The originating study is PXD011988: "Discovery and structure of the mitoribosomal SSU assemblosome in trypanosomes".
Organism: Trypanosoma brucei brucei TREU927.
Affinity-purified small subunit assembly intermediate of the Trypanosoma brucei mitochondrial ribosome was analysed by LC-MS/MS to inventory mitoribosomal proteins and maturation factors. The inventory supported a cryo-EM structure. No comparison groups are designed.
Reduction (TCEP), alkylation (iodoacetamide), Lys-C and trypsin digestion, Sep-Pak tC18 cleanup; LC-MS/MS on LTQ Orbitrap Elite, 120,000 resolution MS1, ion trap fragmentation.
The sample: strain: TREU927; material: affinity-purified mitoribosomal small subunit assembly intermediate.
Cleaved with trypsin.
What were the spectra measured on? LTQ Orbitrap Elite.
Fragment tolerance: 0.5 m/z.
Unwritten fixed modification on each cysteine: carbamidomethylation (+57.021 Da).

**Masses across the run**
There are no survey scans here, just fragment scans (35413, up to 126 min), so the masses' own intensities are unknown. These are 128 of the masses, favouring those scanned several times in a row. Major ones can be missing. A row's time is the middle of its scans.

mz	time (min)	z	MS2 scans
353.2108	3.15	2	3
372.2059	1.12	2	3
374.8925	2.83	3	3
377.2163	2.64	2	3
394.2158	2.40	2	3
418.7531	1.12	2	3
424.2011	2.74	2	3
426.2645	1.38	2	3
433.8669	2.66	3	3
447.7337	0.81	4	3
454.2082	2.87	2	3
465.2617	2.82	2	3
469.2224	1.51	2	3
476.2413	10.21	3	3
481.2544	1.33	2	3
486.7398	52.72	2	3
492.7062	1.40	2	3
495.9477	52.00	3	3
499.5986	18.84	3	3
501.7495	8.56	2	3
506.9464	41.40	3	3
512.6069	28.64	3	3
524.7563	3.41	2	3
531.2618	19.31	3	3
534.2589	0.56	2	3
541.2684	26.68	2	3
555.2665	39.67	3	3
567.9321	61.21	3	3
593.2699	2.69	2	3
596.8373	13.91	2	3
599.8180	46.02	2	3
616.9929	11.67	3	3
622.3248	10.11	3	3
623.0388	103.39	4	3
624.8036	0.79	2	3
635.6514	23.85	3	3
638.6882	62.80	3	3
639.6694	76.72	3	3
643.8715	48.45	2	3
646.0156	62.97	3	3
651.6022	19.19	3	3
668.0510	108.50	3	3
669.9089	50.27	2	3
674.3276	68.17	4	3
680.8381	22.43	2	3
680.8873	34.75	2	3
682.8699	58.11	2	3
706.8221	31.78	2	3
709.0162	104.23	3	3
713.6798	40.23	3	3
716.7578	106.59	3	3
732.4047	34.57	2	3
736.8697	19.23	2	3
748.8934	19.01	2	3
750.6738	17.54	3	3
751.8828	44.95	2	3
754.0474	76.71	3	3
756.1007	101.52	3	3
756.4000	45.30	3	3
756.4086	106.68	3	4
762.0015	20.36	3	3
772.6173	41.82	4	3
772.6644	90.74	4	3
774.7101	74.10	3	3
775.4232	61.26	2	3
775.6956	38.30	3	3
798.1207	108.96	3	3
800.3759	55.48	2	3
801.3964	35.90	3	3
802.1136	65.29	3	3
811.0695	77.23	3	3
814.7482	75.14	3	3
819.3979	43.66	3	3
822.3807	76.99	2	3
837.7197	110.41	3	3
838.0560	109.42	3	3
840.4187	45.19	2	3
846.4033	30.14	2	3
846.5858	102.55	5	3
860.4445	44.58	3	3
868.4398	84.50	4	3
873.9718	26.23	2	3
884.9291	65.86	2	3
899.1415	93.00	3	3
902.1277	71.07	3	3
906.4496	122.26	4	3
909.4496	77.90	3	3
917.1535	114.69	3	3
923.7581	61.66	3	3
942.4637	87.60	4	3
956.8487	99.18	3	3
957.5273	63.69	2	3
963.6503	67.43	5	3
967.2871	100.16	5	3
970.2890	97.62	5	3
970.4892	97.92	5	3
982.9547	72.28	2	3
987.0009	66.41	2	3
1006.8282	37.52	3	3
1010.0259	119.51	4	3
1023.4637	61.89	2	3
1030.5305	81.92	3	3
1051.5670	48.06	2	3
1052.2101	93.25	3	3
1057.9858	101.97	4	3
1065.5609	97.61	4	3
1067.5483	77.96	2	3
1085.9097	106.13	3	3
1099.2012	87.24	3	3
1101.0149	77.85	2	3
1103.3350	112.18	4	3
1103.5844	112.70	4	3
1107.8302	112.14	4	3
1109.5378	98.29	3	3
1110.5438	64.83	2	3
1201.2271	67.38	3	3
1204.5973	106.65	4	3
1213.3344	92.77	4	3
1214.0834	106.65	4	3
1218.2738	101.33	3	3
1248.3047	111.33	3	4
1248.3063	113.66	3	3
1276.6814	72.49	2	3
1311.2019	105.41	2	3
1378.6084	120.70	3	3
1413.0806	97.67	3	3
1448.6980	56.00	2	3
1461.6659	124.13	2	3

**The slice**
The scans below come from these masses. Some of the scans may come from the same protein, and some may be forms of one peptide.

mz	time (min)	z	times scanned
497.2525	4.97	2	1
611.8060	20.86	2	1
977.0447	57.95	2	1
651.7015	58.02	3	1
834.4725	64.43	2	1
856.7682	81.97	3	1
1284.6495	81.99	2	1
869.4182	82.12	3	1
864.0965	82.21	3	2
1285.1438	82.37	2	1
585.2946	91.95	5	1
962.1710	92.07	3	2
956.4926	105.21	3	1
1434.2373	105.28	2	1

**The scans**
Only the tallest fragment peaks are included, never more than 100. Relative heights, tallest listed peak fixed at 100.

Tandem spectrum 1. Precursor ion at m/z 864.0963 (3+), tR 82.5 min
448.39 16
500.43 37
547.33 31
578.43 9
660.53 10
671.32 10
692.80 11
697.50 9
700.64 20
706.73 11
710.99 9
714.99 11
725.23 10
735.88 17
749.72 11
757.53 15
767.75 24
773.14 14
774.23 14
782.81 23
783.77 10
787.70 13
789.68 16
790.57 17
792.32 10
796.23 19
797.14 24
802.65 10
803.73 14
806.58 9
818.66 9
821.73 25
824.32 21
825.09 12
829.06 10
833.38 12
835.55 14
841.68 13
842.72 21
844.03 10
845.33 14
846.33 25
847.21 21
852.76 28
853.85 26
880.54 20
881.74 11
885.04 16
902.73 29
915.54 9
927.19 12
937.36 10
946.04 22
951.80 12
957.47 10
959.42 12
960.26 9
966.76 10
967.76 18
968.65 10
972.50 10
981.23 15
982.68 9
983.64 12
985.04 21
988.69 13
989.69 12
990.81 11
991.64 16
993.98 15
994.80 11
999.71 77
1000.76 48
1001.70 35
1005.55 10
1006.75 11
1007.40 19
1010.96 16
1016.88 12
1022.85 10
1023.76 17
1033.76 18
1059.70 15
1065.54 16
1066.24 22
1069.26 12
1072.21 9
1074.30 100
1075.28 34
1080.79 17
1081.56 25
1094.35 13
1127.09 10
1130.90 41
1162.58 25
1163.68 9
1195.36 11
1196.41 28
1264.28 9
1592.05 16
Rank 1: SNEIQQMLLSDFYPQNLVVSSR and a sodium ion in place of a proton (+21.982 Da), position not fixed by the fragments (90%)
Source protein: Kinetoplast ribosomal PPR-repeat containing protein 3 (TB927.1.1160, Q4GZA2)
Annotated peaks:
y4	448.39
y5 +V	547.33
y6 +L	660.53
y8 +QN	902.73
y9 +P	999.71
y9(2+)	500.43
y10 +Y	1162.58
y13(2+) +SD[Cation:Na]F	767.75
y14(2+) +L	824.32
y15(2+) +L	880.54
y16(2+) +M	946.04
y18(2+) +QQ	1074.30
y19(2+) +I	1130.90
y20(2+) +E	1195.36
b17(2+)	1022.85
b18(2+) +V	1072.21
y7-17	757.53
b12(2+) or y12-18(2+)	714.99
y9 iso1	1000.76
y10 iso1	1163.68

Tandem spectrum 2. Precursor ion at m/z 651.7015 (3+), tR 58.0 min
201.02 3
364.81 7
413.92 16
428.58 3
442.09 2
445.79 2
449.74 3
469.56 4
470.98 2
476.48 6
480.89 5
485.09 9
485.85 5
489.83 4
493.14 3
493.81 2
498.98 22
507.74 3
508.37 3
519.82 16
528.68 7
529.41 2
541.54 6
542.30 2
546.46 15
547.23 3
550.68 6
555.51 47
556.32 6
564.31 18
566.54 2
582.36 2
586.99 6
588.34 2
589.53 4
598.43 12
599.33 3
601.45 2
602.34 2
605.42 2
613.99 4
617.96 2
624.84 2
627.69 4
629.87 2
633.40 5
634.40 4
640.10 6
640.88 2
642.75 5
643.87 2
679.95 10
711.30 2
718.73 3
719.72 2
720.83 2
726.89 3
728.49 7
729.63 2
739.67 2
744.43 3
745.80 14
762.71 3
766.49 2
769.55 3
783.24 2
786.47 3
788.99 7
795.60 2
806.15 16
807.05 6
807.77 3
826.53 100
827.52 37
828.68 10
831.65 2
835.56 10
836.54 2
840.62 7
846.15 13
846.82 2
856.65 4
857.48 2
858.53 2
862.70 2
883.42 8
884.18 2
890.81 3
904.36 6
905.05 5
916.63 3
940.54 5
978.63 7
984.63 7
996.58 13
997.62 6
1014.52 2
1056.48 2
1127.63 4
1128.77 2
Rank 1: ERQLSELLSAPMPLLQK (99%)
Source protein: Kinetoplast ribosomal PPR-repeat containing protein 3 (TB927.1.1160, Q4GZA2)
Annotated peaks:
y5	598.43
y7 +PM	826.53
y7(2+)	413.92
y9 +SA	984.63
b10	1127.63
b10(2+)	564.31
b9-18(2+)	519.82
b10-18(2+)	555.51
y5 iso1	599.33
y7 iso1	827.52
b10 iso1	1128.77

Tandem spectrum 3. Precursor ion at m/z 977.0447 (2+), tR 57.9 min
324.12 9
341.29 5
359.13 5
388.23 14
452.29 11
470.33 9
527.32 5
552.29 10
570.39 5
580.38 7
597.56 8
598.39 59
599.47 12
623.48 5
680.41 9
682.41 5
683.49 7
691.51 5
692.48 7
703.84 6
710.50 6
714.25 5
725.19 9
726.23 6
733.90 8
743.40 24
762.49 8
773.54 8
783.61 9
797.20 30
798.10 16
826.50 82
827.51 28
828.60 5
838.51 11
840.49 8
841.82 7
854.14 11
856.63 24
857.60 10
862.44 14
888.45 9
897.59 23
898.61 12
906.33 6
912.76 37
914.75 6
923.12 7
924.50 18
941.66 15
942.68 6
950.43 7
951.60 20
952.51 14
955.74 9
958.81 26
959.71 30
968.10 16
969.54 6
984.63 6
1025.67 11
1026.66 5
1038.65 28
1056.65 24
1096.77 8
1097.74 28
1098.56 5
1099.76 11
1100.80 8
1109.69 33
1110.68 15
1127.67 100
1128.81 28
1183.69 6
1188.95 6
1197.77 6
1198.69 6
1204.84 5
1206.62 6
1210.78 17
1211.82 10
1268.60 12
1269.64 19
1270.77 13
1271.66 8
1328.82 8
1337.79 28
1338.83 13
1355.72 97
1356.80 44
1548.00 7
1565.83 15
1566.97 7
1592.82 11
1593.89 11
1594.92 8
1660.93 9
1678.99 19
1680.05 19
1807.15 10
The same neutral mass as scan 2, in a different charge state and at about the same time. Recurring here: that scan's b10, y5, y7 and y9.
Rank 1: ERQLSELLSAPMPLLQK (99%)
Source protein: Kinetoplast ribosomal PPR-repeat containing protein 3 (TB927.1.1160, Q4GZA2)
Annotated peaks:
y3 +LQK	388.23
y5 +PL	598.39
y7 +PM	826.50
y8 +A	897.59
y9 +S	984.63
y10 +L	1097.74
y11 +L	1210.78
y16(2+)	912.76
b4	527.32
b6 +SE	743.40
b7 +L	856.63
b8 +L	969.54
b9 +S	1056.65
b10 +A	1127.67
b12 +PM	1355.72
b14 +PL	1565.83
b14(2+)	783.61
b15 +L	1678.99
y5-18	580.38
b7-18	838.51
b8-18	951.60
b9-18	1038.65
b10-18	1109.69
b11-18	1206.62
b12-18	1337.79
b14-18	1548.00
b15-18	1660.93
b16 or y16-17	1807.15
precursor-18(2+)	968.10
y5 iso1	599.47
y7 iso1	827.51
b7 iso1	857.60
y8 iso1	898.61
b8-18 iso1	952.51
y10 iso1	1098.56
b10 iso1	1128.81
y11 iso1	1211.82
b12-18 iso1	1338.83
b12 iso1	1356.80
b14 iso1	1566.97
b15 iso1	1680.05

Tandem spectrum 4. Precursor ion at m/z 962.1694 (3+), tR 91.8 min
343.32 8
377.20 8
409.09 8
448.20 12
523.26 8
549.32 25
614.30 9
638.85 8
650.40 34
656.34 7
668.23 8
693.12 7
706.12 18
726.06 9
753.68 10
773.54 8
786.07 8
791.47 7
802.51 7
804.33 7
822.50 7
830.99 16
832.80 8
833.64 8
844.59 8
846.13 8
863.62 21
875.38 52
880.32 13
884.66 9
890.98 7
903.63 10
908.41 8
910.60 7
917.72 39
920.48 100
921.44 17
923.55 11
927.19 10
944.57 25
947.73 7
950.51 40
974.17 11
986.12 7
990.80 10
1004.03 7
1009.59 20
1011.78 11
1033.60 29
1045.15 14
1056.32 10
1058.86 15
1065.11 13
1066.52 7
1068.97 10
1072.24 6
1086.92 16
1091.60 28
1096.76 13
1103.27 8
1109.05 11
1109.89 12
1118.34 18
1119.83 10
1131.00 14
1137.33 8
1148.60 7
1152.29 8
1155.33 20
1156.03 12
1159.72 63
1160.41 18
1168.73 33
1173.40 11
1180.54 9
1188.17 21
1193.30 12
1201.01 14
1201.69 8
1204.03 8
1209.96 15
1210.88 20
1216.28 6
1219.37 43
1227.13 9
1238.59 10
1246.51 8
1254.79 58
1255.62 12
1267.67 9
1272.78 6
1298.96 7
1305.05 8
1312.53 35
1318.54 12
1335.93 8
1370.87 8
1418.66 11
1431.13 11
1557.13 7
Rank 1: QTHVAPTPLVLEYVMTALGNVTTADSR (99%)
Source protein: Kinetoplast ribosomal PPR-repeat containing protein 3 (TB927.1.1160, Q4GZA2)
Annotated peaks:
y3 +DSR	377.20
y4 +A	448.20
y5 +T	549.32
y6 +T	650.40
y8 +NV	863.62
y9 +G	920.48
y10 +L	1033.60
b16(2+)	890.98
b19(2+) +ALG	1011.78
b20(2+) +N	1068.97
b21(2+) +V	1118.34
b22(2+) +T	1168.73
b23(2+) +T	1219.37
b24(2+) +A	1254.79
b25(2+) +D	1312.53
b17-18(2+)	917.72
b18-18(2+)	974.17
b22-18(2+)	1159.72
y9 iso1	921.44

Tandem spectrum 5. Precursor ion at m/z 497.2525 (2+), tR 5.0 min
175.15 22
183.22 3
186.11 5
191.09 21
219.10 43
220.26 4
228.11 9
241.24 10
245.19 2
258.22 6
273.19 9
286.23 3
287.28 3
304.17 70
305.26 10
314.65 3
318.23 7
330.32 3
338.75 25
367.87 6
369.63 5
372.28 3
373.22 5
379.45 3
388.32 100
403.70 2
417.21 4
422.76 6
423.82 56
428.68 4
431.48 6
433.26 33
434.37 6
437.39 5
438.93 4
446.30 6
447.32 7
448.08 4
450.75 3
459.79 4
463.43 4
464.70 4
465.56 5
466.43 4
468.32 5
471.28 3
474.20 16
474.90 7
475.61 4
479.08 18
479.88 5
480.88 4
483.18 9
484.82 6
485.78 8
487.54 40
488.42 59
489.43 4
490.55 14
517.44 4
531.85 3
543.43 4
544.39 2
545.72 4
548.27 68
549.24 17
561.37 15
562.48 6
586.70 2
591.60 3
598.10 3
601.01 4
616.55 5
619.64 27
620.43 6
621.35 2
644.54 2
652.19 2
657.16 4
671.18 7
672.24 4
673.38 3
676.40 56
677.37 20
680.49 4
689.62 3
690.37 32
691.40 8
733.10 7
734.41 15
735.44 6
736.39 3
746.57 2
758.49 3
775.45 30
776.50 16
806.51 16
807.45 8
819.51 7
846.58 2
Rank 1: FAVKDEER (99%)
Source protein: Kinetoplast ribosomal PPR-repeat containing protein 3 (TB927.1.1160, Q4GZA2)
Annotated peaks:
y1 +R	175.15
y2 +E	304.17
y3 +E	433.26
y4 +D	548.27
y5 +K	676.40
y5(2+)	338.75
y6 +V	775.45
y6(2+)	388.32
y7(2+) +A	423.82
b2 +FA	219.10
b3 +V	318.23
b4 +K	446.30
b5 +D	561.37
b6 +E	690.37
b7 +E	819.51
y2-18	286.23
b5-18	543.43
a2	191.09
precursor-18(2+)	488.42
y3 iso1	434.37
y4 iso1	549.24
b5 iso1	562.48
y5 iso1	677.37
b6 iso1	691.40
y6 iso1	776.50

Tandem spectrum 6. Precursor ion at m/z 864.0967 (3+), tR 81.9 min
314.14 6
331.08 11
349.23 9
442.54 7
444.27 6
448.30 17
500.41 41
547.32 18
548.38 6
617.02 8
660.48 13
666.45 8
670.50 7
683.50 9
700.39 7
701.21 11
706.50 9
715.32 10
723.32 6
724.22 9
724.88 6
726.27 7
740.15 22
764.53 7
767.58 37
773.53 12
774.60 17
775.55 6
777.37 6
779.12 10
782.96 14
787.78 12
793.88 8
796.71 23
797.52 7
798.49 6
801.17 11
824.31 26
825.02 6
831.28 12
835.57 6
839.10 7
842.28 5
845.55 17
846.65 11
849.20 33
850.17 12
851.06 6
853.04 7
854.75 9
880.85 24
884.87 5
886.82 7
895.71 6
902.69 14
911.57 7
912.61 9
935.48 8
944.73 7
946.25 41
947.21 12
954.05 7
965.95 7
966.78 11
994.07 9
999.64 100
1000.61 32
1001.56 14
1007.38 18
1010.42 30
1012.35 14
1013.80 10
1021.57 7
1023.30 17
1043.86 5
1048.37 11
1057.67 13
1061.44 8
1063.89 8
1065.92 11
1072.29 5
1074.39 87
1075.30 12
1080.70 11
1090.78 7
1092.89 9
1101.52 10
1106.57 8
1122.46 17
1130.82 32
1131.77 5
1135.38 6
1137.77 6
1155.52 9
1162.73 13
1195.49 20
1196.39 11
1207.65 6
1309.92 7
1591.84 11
Same precursor as scan 1. Recurring here: scan 1's y10, y13(2+), y14(2+), y15(2+), y16(2+), y18(2+), y19(2+) and y20(2+).
Rank 1: SNEIQQMLLSDFYPQNLVVSSR and a sodium ion in place of a proton (+21.982 Da), position not fixed by the fragments (90%)
Source protein: Kinetoplast ribosomal PPR-repeat containing protein 3 (TB927.1.1160, Q4GZA2)
Annotated peaks:
y3 +SSR	349.23
y4 +V	448.30
y5 +V	547.32
y6 +L	660.48
y7 +N	774.60
y8 +Q	902.69
y9 +P	999.64
y9(2+)	500.41
y10 +Y	1162.73
y11 +F	1309.92
y12(2+) +D[Cation:Na]	724.22
y13(2+) +S	767.58
y14(2+) +L	824.31
y15(2+) +L	880.85
y16(2+) +M	946.25
y17(2+) +Q	1010.42
y18(2+) +Q	1074.39
y19(2+) +I	1130.82
y20(2+) +E	1195.49
b4	444.27
b6 +QQ	700.39
b7 +M	831.28
b9 +LL	1057.67
b13	1591.84
b13(2+)	796.71
b16(2+) +PQN	965.95
b18(2+) +LV	1072.29
b3-17	314.14
b17-18(2+)	1013.80
b3 or y6(2+)	331.08
y5 iso1	548.38
y7 iso1	775.55
y9 iso1	1000.61

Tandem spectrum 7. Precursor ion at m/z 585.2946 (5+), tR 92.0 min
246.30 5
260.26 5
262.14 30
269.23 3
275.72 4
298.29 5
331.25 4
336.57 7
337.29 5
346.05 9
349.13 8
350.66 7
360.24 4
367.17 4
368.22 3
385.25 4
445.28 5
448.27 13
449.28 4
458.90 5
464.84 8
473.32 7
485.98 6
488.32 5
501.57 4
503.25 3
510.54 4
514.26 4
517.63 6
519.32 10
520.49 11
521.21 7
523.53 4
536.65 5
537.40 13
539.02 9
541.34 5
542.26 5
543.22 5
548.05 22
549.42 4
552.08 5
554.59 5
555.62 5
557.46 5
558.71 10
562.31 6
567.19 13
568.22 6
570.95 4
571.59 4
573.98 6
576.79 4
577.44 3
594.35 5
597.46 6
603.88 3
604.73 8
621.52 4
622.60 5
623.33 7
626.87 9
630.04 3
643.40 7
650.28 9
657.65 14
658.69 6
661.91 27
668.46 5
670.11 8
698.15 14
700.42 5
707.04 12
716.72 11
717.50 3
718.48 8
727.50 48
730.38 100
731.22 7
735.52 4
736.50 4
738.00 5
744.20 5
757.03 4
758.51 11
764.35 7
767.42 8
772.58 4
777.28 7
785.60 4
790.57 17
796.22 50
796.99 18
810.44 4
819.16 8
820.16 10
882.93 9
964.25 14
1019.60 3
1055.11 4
Rank 1: no confident match

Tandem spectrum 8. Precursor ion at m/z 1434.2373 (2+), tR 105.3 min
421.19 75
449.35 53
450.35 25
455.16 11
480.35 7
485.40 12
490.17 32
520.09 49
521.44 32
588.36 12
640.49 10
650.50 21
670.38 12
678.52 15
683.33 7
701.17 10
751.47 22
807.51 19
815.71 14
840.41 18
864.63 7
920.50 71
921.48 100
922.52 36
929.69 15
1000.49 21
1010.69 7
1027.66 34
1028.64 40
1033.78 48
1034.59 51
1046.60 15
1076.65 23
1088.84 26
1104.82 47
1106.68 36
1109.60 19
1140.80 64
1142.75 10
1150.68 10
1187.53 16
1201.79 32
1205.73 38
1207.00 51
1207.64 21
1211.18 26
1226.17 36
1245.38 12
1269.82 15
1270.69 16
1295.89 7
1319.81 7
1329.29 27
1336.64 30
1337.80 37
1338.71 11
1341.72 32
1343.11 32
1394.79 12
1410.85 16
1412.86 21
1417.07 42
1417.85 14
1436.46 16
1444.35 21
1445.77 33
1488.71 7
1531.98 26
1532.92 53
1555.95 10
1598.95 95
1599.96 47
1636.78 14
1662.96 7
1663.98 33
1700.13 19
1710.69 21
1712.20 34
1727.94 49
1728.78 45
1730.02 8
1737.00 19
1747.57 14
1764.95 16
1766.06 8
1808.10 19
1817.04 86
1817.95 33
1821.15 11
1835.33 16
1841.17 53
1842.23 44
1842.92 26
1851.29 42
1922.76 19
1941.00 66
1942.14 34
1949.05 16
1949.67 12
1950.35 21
Relative to scan 4, the neutral mass is about 17.03 Da lighter. Shared peaks include scan 4's y6, y9 and y10.
Rank 1: [Gln->pyro-Glu]-QTHVAPTPLVLEYVMTALGNVTTADSR (90%)
Source protein: Kinetoplast ribosomal PPR-repeat containing protein 3 (TB927.1.1160, Q4GZA2)
Annotated peaks:
y6	650.50
y9 +GNV	920.50
y10 +L	1033.78
y11 +A	1104.82
y12 +T	1205.73
y13 +M	1336.64
y15 +YV	1598.95
y16 +E	1727.94
y16(2+)	864.63
y17 +L	1841.17
b4	449.35
b8	815.71
b10 +LV	1027.66
b11 +L	1140.80
b12 +E	1269.82
b14 +YV	1531.98
b15 +M	1662.96
y13-17	1319.81
b10-17	1010.69
b17-18	1817.04
y15 iso1	1599.96
y16 iso1	1728.78
b17-18 iso1	1817.95
y17 iso1	1842.23

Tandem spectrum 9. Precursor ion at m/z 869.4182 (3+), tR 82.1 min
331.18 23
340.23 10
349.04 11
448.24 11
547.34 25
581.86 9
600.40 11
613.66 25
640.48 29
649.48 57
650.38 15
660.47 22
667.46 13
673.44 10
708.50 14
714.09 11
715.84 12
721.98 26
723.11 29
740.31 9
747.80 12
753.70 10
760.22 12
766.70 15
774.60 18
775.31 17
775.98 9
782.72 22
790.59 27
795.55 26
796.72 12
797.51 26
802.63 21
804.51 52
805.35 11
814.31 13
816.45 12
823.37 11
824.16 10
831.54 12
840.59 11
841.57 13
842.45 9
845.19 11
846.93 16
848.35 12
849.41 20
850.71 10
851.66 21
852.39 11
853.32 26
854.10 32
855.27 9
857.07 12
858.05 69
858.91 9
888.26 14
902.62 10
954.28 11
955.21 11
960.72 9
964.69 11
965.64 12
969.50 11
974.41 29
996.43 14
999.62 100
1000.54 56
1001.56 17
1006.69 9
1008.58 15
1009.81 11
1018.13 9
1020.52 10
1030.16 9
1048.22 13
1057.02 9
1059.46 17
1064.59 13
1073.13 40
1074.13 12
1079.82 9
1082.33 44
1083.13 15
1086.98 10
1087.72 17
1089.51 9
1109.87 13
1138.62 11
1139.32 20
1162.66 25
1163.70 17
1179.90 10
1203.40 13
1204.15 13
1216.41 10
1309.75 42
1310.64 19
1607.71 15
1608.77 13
Relative to scan 6, the neutral mass is about 15.96 Da heavier. Shared peaks include that scan's y4, y5, y6, y7, y8, y9, y10 and y11. Moved by the same mass, divided by the ion's charge: scan 6's b13 to 1607.71, b13(2+) to 804.51, y13(2+) to 775.31, y16(2+) to 954.28, y17(2+) to 1018.13.
Rank 1: SNEIQQMLLSDFYPQNLVVSSR with a potassium ion in place of a proton (+37.956 Da); the site is not settled (90%)
Source protein: Kinetoplast ribosomal PPR-repeat containing protein 3 (TB927.1.1160, Q4GZA2)
Annotated peaks:
y4	448.24
y5 +V	547.34
y6 +L	660.47
y7 +N	774.60
y8 +Q	902.62
y9 +P	999.62
y10 +Y	1162.66
y11 +F	1309.75
y13(2+) +SD[Cation:K]	775.31
y16(2+) +MLL	954.28
y17(2+) +Q	1018.13
y18(2+) +Q	1082.33
y19(2+) +I	1138.62
y20(2+) +E	1203.40
b3 +SNE	331.18
b11(2+)	649.48
b13 +FY	1607.71
b13(2+)	804.51
y18-18(2+)	1073.13
b11-18(2+)	640.48
b13-18(2+)	795.55
b12(2+) or y12-18(2+)	723.11
y9 iso1	1000.54
y10 iso1	1163.70
y11 iso1	1310.64
b13 iso1	1608.77

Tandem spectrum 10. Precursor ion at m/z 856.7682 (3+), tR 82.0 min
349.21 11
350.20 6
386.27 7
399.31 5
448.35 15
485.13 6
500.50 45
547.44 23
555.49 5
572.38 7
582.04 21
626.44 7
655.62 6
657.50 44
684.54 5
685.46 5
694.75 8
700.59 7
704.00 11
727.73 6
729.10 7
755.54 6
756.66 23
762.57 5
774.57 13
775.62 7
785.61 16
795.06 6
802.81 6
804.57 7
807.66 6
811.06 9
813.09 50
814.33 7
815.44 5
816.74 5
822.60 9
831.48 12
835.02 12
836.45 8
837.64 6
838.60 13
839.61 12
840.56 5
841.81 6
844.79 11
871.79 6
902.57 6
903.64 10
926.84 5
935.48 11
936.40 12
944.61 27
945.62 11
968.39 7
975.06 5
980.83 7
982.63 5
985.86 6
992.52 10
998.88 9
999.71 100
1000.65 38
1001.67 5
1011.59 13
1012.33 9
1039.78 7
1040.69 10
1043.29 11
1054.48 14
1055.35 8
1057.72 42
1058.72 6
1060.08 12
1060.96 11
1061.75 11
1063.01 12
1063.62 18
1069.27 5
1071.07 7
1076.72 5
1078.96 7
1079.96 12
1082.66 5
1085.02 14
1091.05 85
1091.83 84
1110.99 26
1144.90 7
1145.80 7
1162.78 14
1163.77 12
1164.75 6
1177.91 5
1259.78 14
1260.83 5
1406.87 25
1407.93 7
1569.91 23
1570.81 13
Against scan 1, this peptide measures about 21.98 Da lighter. Shared peaks include scan 1's y4, y5, y8, y9, y9(2+) and y10. Shifted by that mass, divided by the ion's charge: scan 1's b17(2+) to 1011.59, y13(2+) to 756.66, y14(2+) to 813.09, y16(2+) to 935.48, y18(2+) to 1063.01.
Rank 1: SNEIQQMLLSDFYPQNLVVSSR (90%)
Source protein: Kinetoplast ribosomal PPR-repeat containing protein 3 (TB927.1.1160, Q4GZA2)
Annotated peaks:
y3 +SSR	349.21
y4 +V	448.35
y5 +V	547.44
y7 +NL	774.57
y8 +Q	902.57
y9 +P	999.71
y9(2+)	500.50
y10 +Y	1162.78
y10(2+)	582.04
y11(2+) +F	655.62
y13(2+) +SD	756.66
y14(2+) +L	813.09
y16(2+) +ML	935.48
y18(2+) +QQ	1063.01
b5	572.38
b6 +Q	700.59
b7 +M	831.48
b8 +L	944.61
b9 +L	1057.72
b11 +SD	1259.78
b13 +FY	1569.91
b13(2+)	785.61
b17(2+)	1011.59
y9-17	982.63
b9-17	1040.69
b12(2+) or y12-18(2+)	704.00
b19(2+) or y19-18(2+)	1110.99
b12 or y12-18	1406.87
y7 iso1	775.62
b8 iso1	945.62
y9 iso1	1000.65
b9 iso1	1058.72
y10 iso1	1163.77
b11 iso1	1260.83
b13 iso1	1570.81

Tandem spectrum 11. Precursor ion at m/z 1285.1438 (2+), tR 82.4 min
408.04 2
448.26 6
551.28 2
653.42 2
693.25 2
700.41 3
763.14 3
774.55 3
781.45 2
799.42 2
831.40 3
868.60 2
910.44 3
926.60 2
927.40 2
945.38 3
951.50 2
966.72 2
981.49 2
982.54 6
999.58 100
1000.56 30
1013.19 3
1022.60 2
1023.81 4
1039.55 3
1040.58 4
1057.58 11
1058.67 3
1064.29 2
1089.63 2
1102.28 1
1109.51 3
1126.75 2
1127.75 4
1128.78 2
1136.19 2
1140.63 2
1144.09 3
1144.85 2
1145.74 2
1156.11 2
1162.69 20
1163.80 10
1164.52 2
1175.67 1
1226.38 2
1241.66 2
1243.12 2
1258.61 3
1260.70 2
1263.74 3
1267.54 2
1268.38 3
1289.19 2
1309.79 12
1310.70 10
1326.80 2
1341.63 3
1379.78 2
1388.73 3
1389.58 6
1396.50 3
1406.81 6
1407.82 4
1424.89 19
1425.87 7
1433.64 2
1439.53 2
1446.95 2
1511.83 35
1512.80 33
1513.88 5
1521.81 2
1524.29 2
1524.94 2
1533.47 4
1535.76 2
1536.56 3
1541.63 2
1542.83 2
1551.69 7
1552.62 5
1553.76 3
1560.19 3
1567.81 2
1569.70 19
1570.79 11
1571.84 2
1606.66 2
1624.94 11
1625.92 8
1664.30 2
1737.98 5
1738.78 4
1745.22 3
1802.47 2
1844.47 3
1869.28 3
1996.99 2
Rank 1: SNEIQQMLLSDFYPQNLVVSSR selected as M+1 (99%)
Source protein: Kinetoplast ribosomal PPR-repeat containing protein 3 (TB927.1.1160, Q4GZA2)
Annotated peaks:
y4	448.26
y7 +NLV	774.55
y9 +PQ	999.58
y10 +Y	1162.69
y11 +F	1309.79
y12 +D	1424.89
y13 +S	1511.83
y14 +L	1624.94
y15 +L	1737.98
y17 +QM	1996.99
b6	700.41
b7 +M	831.40
b9 +LL	1057.58
b13	1569.70
y9-17	982.54
y10-17	1145.74
b8-17	927.40
b9-18	1039.55
b9-17	1040.58
b10-18	1126.75
b10-17	1127.75
b11-18	1241.66
b12-18	1388.73
b13-18	1551.69
y9 iso1	1000.56
b9 iso1	1058.67
b10-17 iso1	1128.78
y10 iso1	1163.80
y11 iso1	1310.70
y12 iso1	1425.87
y13 iso1	1512.80
b13-18 iso1	1552.62
b13 iso1	1570.79
y14 iso1	1625.92
y15 iso1	1738.78

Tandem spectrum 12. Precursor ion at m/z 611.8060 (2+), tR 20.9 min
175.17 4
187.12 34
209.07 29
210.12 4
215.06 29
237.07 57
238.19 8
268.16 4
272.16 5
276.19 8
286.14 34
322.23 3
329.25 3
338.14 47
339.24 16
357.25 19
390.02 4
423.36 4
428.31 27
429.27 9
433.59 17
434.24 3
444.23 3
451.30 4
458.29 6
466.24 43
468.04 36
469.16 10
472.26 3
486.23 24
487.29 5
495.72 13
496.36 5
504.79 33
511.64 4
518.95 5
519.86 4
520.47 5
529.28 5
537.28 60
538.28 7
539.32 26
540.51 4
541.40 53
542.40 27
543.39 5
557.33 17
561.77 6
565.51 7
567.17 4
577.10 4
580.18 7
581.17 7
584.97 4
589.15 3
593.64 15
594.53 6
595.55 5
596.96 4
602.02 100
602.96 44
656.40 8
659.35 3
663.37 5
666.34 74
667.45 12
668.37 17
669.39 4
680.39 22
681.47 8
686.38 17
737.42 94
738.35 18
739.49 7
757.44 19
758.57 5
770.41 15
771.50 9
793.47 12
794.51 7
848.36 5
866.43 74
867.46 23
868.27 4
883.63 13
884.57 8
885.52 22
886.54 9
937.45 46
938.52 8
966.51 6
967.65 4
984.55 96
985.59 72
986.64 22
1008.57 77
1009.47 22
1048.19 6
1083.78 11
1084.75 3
Rank 1: TLAAEAEAQYR (99%)
Source protein: Kinetoplast ribosomal PPR-repeat containing protein 3 (TB927.1.1160, Q4GZA2)
Annotated peaks:
y1 +R	175.17
y2 +Y	338.14
y3 +Q	466.24
y4 +A	537.28
y5 +E	666.34
y6 +A	737.42
y7 +E	866.43
y8 +A	937.45
y9 +A	1008.57
y9(2+)	504.79
b2 +TL	215.06
b3 +A	286.14
b4 +A	357.25
b5 +E	486.23
b6 +A	557.33
b7 +E	686.38
b8 +A	757.44
b9 +Q	885.52
y7-18	848.36
b3-18	268.16
b6-18	539.32
b7-18	668.37
a2	187.12
a4	329.25
a5	458.29
a6	529.28
b5 iso1	487.29
y4 iso1	538.28
b6-18 iso1	540.51
y5 iso1	667.45
b7-18 iso1	669.39
y6 iso1	738.35
b8 iso1	758.57
b9 iso1	886.54
y8 iso1	938.52
y9 iso1	1009.47

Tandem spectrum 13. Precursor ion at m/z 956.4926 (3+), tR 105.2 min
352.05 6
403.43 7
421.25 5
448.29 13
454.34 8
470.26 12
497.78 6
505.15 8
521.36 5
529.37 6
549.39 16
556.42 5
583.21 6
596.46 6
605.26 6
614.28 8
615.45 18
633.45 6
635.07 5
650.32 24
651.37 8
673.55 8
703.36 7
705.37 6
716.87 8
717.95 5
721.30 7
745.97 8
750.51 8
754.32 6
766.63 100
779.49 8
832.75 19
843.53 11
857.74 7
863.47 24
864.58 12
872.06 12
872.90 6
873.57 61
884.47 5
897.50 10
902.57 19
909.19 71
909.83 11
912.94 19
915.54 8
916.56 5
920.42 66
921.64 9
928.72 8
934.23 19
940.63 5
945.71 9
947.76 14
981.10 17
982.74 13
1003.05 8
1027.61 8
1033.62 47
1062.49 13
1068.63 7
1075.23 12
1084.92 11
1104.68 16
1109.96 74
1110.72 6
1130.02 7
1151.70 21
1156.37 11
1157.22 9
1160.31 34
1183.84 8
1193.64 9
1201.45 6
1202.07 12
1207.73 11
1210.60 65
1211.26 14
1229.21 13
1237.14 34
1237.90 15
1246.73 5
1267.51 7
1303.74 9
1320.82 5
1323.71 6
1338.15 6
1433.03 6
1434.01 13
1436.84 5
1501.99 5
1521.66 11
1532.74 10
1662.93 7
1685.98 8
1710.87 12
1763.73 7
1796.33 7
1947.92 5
Same neutral mass as scan 8, in a different charge state and at about the same time. The peaks in common include scan 8's b10, b15, y6, y9, y10 and y11.
Rank 1: [Gln->pyro-Glu]-QTHVAPTPLVLEYVMTALGNVTTADSR (99%)
Source protein: Kinetoplast ribosomal PPR-repeat containing protein 3 (TB927.1.1160, Q4GZA2)
Annotated peaks:
y4	448.29
y5 +T	549.39
y6 +T	650.32
y8 +NV	863.47
y9 +G	920.42
y10 +L	1033.62
y11 +A	1104.68
b10	1027.61
b13(2+) +LEY	716.87
b14(2+) +V	766.63
b15 +M	1662.93
b19(2+)	1003.05
b21(2+) +NV	1109.96
b22(2+) +T	1160.31
b25(2+) +TAD	1303.74
y9-18	902.57
y16-17	1710.87
b16-18(2+)	873.57
b17-18(2+)	909.19
b24-18(2+)	1237.14
a4	421.25
b23(2+) or y23(2+)	1210.60
y6 iso1	651.37

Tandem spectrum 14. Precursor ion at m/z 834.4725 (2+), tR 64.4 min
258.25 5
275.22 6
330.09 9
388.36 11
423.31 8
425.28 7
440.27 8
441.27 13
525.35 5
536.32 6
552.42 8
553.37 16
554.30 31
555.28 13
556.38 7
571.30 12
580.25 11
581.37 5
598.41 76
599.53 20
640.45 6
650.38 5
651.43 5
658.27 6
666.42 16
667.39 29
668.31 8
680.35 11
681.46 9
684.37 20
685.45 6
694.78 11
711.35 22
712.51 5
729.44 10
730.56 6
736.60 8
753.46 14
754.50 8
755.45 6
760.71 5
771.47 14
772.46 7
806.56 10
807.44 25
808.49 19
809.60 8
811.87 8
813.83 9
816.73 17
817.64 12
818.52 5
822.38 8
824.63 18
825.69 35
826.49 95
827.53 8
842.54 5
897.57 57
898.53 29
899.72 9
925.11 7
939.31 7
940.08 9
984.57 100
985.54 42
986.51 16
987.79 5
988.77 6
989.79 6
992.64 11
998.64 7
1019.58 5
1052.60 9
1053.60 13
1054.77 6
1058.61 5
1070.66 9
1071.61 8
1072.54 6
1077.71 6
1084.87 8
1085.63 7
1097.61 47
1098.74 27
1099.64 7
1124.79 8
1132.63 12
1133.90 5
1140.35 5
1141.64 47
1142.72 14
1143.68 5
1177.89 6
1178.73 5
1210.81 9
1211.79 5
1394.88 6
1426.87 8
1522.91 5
Compared with scan 3, this peptide measures about 285.14 Da lighter. The peaks in common include that scan's y3, y5, y7, y8, y9, y10 and y11. Moved by the same mass: scan 3's b7 to 571.30 (b5 here), b8 to 684.37 (b6 here), b9 to 771.47 (b7 here), b10 to 842.54 (b8 here), b12 to 1070.66 (b10 here).
Rank 1: QLSELLSAPMPLLQK (99%)
Source protein: Kinetoplast ribosomal PPR-repeat containing protein 3 (TB927.1.1160, Q4GZA2)
Annotated peaks:
y2 +QK	275.22
y3 +L	388.36
y5 +PL	598.41
y6 +M	729.44
y7 +P	826.49
y8 +A	897.57
y9 +S	984.57
y10 +L	1097.61
y11 +L	1210.81
y13 +SE	1426.87
b5	571.30
b6 +L	684.37
b7 +S	771.47
b8 +A	842.54
b10 +PM	1070.66
y2-17	258.25
y6-18	711.35
y14-17	1522.91
b4-18	440.27
b4-17	441.27
b5-18	553.37
b5-17	554.30
b6-18	666.42
b6-17	667.39
b7-18	753.46
b10-18	1052.60
b10-17	1053.60
precursor-18(2+)	825.69
b5-17 iso1	555.28
y5 iso1	599.53
b6-17 iso1	668.31
b6 iso1	685.45
y6 iso1	730.56
b7 iso1	772.46
y7 iso1	827.53
y8 iso1	898.53
y9 iso1	985.54
b10-17 iso1	1054.77
b10 iso1	1071.61
y10 iso1	1098.74
y11 iso1	1211.79

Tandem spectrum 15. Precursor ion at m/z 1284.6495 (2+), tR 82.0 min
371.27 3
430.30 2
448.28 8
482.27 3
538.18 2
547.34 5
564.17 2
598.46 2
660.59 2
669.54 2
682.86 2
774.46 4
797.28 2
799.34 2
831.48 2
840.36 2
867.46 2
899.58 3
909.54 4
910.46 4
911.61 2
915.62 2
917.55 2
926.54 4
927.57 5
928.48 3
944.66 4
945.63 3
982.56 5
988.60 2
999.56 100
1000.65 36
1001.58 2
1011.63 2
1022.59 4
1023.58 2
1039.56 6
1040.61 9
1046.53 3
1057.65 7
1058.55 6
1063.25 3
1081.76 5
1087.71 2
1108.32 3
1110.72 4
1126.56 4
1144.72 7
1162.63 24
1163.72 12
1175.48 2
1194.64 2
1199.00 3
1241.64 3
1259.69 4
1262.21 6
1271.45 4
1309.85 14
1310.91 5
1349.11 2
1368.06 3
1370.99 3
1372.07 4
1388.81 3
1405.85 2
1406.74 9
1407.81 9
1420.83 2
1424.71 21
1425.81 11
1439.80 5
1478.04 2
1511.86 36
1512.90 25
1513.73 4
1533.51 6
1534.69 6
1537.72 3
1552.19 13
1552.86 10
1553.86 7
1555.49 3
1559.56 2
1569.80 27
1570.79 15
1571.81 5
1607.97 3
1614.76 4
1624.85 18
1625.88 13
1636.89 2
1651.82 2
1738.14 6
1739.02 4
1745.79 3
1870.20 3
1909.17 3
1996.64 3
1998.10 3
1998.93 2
The same neutral mass as scan 10, in a different charge state and at about the same time. Shared peaks include that scan's b11, b13, y4, y5, y7, y9, y10 and y18(2+).
Rank 1: SNEIQQMLLSDFYPQNLVVSSR (90%)
Source protein: Kinetoplast ribosomal PPR-repeat containing protein 3 (TB927.1.1160, Q4GZA2)
Annotated peaks:
y4	448.28
y5 +V	547.34
y6 +L	660.59
y7 +N	774.46
y9 +PQ	999.56
y10 +Y	1162.63
y11 +F	1309.85
y12 +D	1424.71
y13 +S	1511.86
y14 +L	1624.85
y15 +L	1738.14
y18(2+) +QQM	1063.25
b7	831.48
b8 +L	944.66
b9 +L	1057.65
b11 +SD	1259.69
b12 +F	1406.74
b13 +Y	1569.80
y4-18	430.30
y9-17	982.56
y14-17	1607.97
b8-18	926.54
b8-17	927.57
b9-18	1039.56
b9-17	1040.61
b10-18	1126.56
b11-18	1241.64
b12-18	1388.81
b13-17	1552.86
b8-17 iso1	928.48
b8 iso1	945.63
y9 iso1	1000.65
b9 iso1	1058.55
y10 iso1	1163.72
y11 iso1	1310.91
b12 iso1	1407.81
y12 iso1	1425.81
y13 iso1	1512.90
b13-17 iso1	1553.86
b13 iso1	1570.79
y14 iso1	1625.88
y15 iso1	1739.02

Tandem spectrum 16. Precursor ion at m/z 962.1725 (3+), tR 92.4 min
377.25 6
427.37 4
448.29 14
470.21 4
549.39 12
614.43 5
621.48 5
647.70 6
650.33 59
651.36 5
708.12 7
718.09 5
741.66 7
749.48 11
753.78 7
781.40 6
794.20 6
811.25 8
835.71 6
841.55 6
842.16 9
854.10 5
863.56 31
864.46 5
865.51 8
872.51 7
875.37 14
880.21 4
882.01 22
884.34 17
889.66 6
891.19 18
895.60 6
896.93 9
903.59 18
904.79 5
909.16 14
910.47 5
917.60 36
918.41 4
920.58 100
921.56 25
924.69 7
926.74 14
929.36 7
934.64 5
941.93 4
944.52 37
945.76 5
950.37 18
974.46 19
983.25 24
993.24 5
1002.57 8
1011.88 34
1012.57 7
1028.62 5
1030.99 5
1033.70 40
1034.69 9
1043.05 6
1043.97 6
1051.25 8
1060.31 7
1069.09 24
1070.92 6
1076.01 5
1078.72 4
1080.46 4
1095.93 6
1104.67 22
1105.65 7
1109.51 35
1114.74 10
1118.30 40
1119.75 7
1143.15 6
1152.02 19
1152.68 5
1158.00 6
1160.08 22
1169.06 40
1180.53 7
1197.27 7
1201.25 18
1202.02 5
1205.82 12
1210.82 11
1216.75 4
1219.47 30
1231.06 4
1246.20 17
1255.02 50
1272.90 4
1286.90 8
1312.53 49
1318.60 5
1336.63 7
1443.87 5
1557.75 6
The same precursor as scan 4. Shared peaks include that scan's b25(2+), y3, y4, y5, y6, y8, y9 and y10.
Rank 1: QTHVAPTPLVLEYVMTALGNVTTADSR (90%)
Source protein: Kinetoplast ribosomal PPR-repeat containing protein 3 (TB927.1.1160, Q4GZA2)
Annotated peaks:
y3 +DSR	377.25
y4 +A	448.29
y5 +T	549.39
y6 +T	650.33
y7 +V	749.48
y8 +N	863.56
y9 +G	920.58
y10 +L	1033.70
y11 +A	1104.67
y12 +T	1205.82
b12	1286.90
b16(2+)	891.19
b17(2+) +A	926.74
b18(2+) +L	983.25
b19(2+) +G	1011.88
b21(2+) +NV	1118.30
b22(2+) +T	1169.06
b23(2+) +T	1219.47
b24(2+) +A	1255.02
b25(2+) +D	1312.53
y9-17	903.59
y23-18(2+)	1201.25
b16-18(2+)	882.01
b19-18(2+)	1002.57
b17-18(2+) or a9	917.60
y6 iso1	651.36
y9-17 iso1	904.79
y9 iso1	921.56
y10 iso1	1034.69
y11 iso1	1105.65

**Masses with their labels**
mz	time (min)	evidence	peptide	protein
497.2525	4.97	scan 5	FAVKDEER	Kinetoplast ribosomal PPR-repeat containing protein 3 (Q4GZA2)
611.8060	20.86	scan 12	TLAAEAEAQYR	Kinetoplast ribosomal PPR-repeat containing protein 3 (Q4GZA2)
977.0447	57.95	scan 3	ERQLSELLSAPMPLLQK	Kinetoplast ribosomal PPR-repeat containing protein 3 (Q4GZA2)
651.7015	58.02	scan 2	ERQLSELLSAPMPLLQK	Kinetoplast ribosomal PPR-repeat containing protein 3 (Q4GZA2)
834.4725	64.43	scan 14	QLSELLSAPMPLLQK	Kinetoplast ribosomal PPR-repeat containing protein 3 (Q4GZA2)
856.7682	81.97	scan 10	SNEIQQMLLSDFYPQNLVVSSR	Kinetoplast ribosomal PPR-repeat containing protein 3 (Q4GZA2)
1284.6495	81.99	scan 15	SNEIQQMLLSDFYPQNLVVSSR	Kinetoplast ribosomal PPR-repeat containing protein 3 (Q4GZA2)
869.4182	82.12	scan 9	SNEIQQMLLSDFYPQNLVVSSR, carrying a potassium ion in place of a proton (+37.956 Da) at an undetermined site	Kinetoplast ribosomal PPR-repeat containing protein 3 (Q4GZA2)
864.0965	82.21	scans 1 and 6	SNEIQQMLLSDFYPQNLVVSSR with a sodium ion in place of a proton (+21.982 Da); the site is not settled	Kinetoplast ribosomal PPR-repeat containing protein 3 (Q4GZA2)
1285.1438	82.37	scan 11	SNEIQQMLLSDFYPQNLVVSSR selected as M+1	Kinetoplast ribosomal PPR-repeat containing protein 3 (Q4GZA2)
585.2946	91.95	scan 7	unassigned	-
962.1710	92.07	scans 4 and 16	QTHVAPTPLVLEYVMTALGNVTTADSR	Kinetoplast ribosomal PPR-repeat containing protein 3 (Q4GZA2)
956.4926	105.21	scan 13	[Gln->pyro-Glu]-QTHVAPTPLVLEYVMTALGNVTTADSR	Kinetoplast ribosomal PPR-repeat containing protein 3 (Q4GZA2)
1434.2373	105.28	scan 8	[Gln->pyro-Glu]-QTHVAPTPLVLEYVMTALGNVTTADSR	Kinetoplast ribosomal PPR-repeat containing protein 3 (Q4GZA2)

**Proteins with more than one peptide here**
- Scans 1, 2, 3, 4, 5, 6, 8, 9, 10, 11, 12, 13, 14, 15 and 16: 6 peptides of Kinetoplast ribosomal PPR-repeat containing protein 3 (TB927.1.1160, Q4GZA2). These scans cover residues 71-78, 91-101, 179-217 and 279-305 of its 531 residues.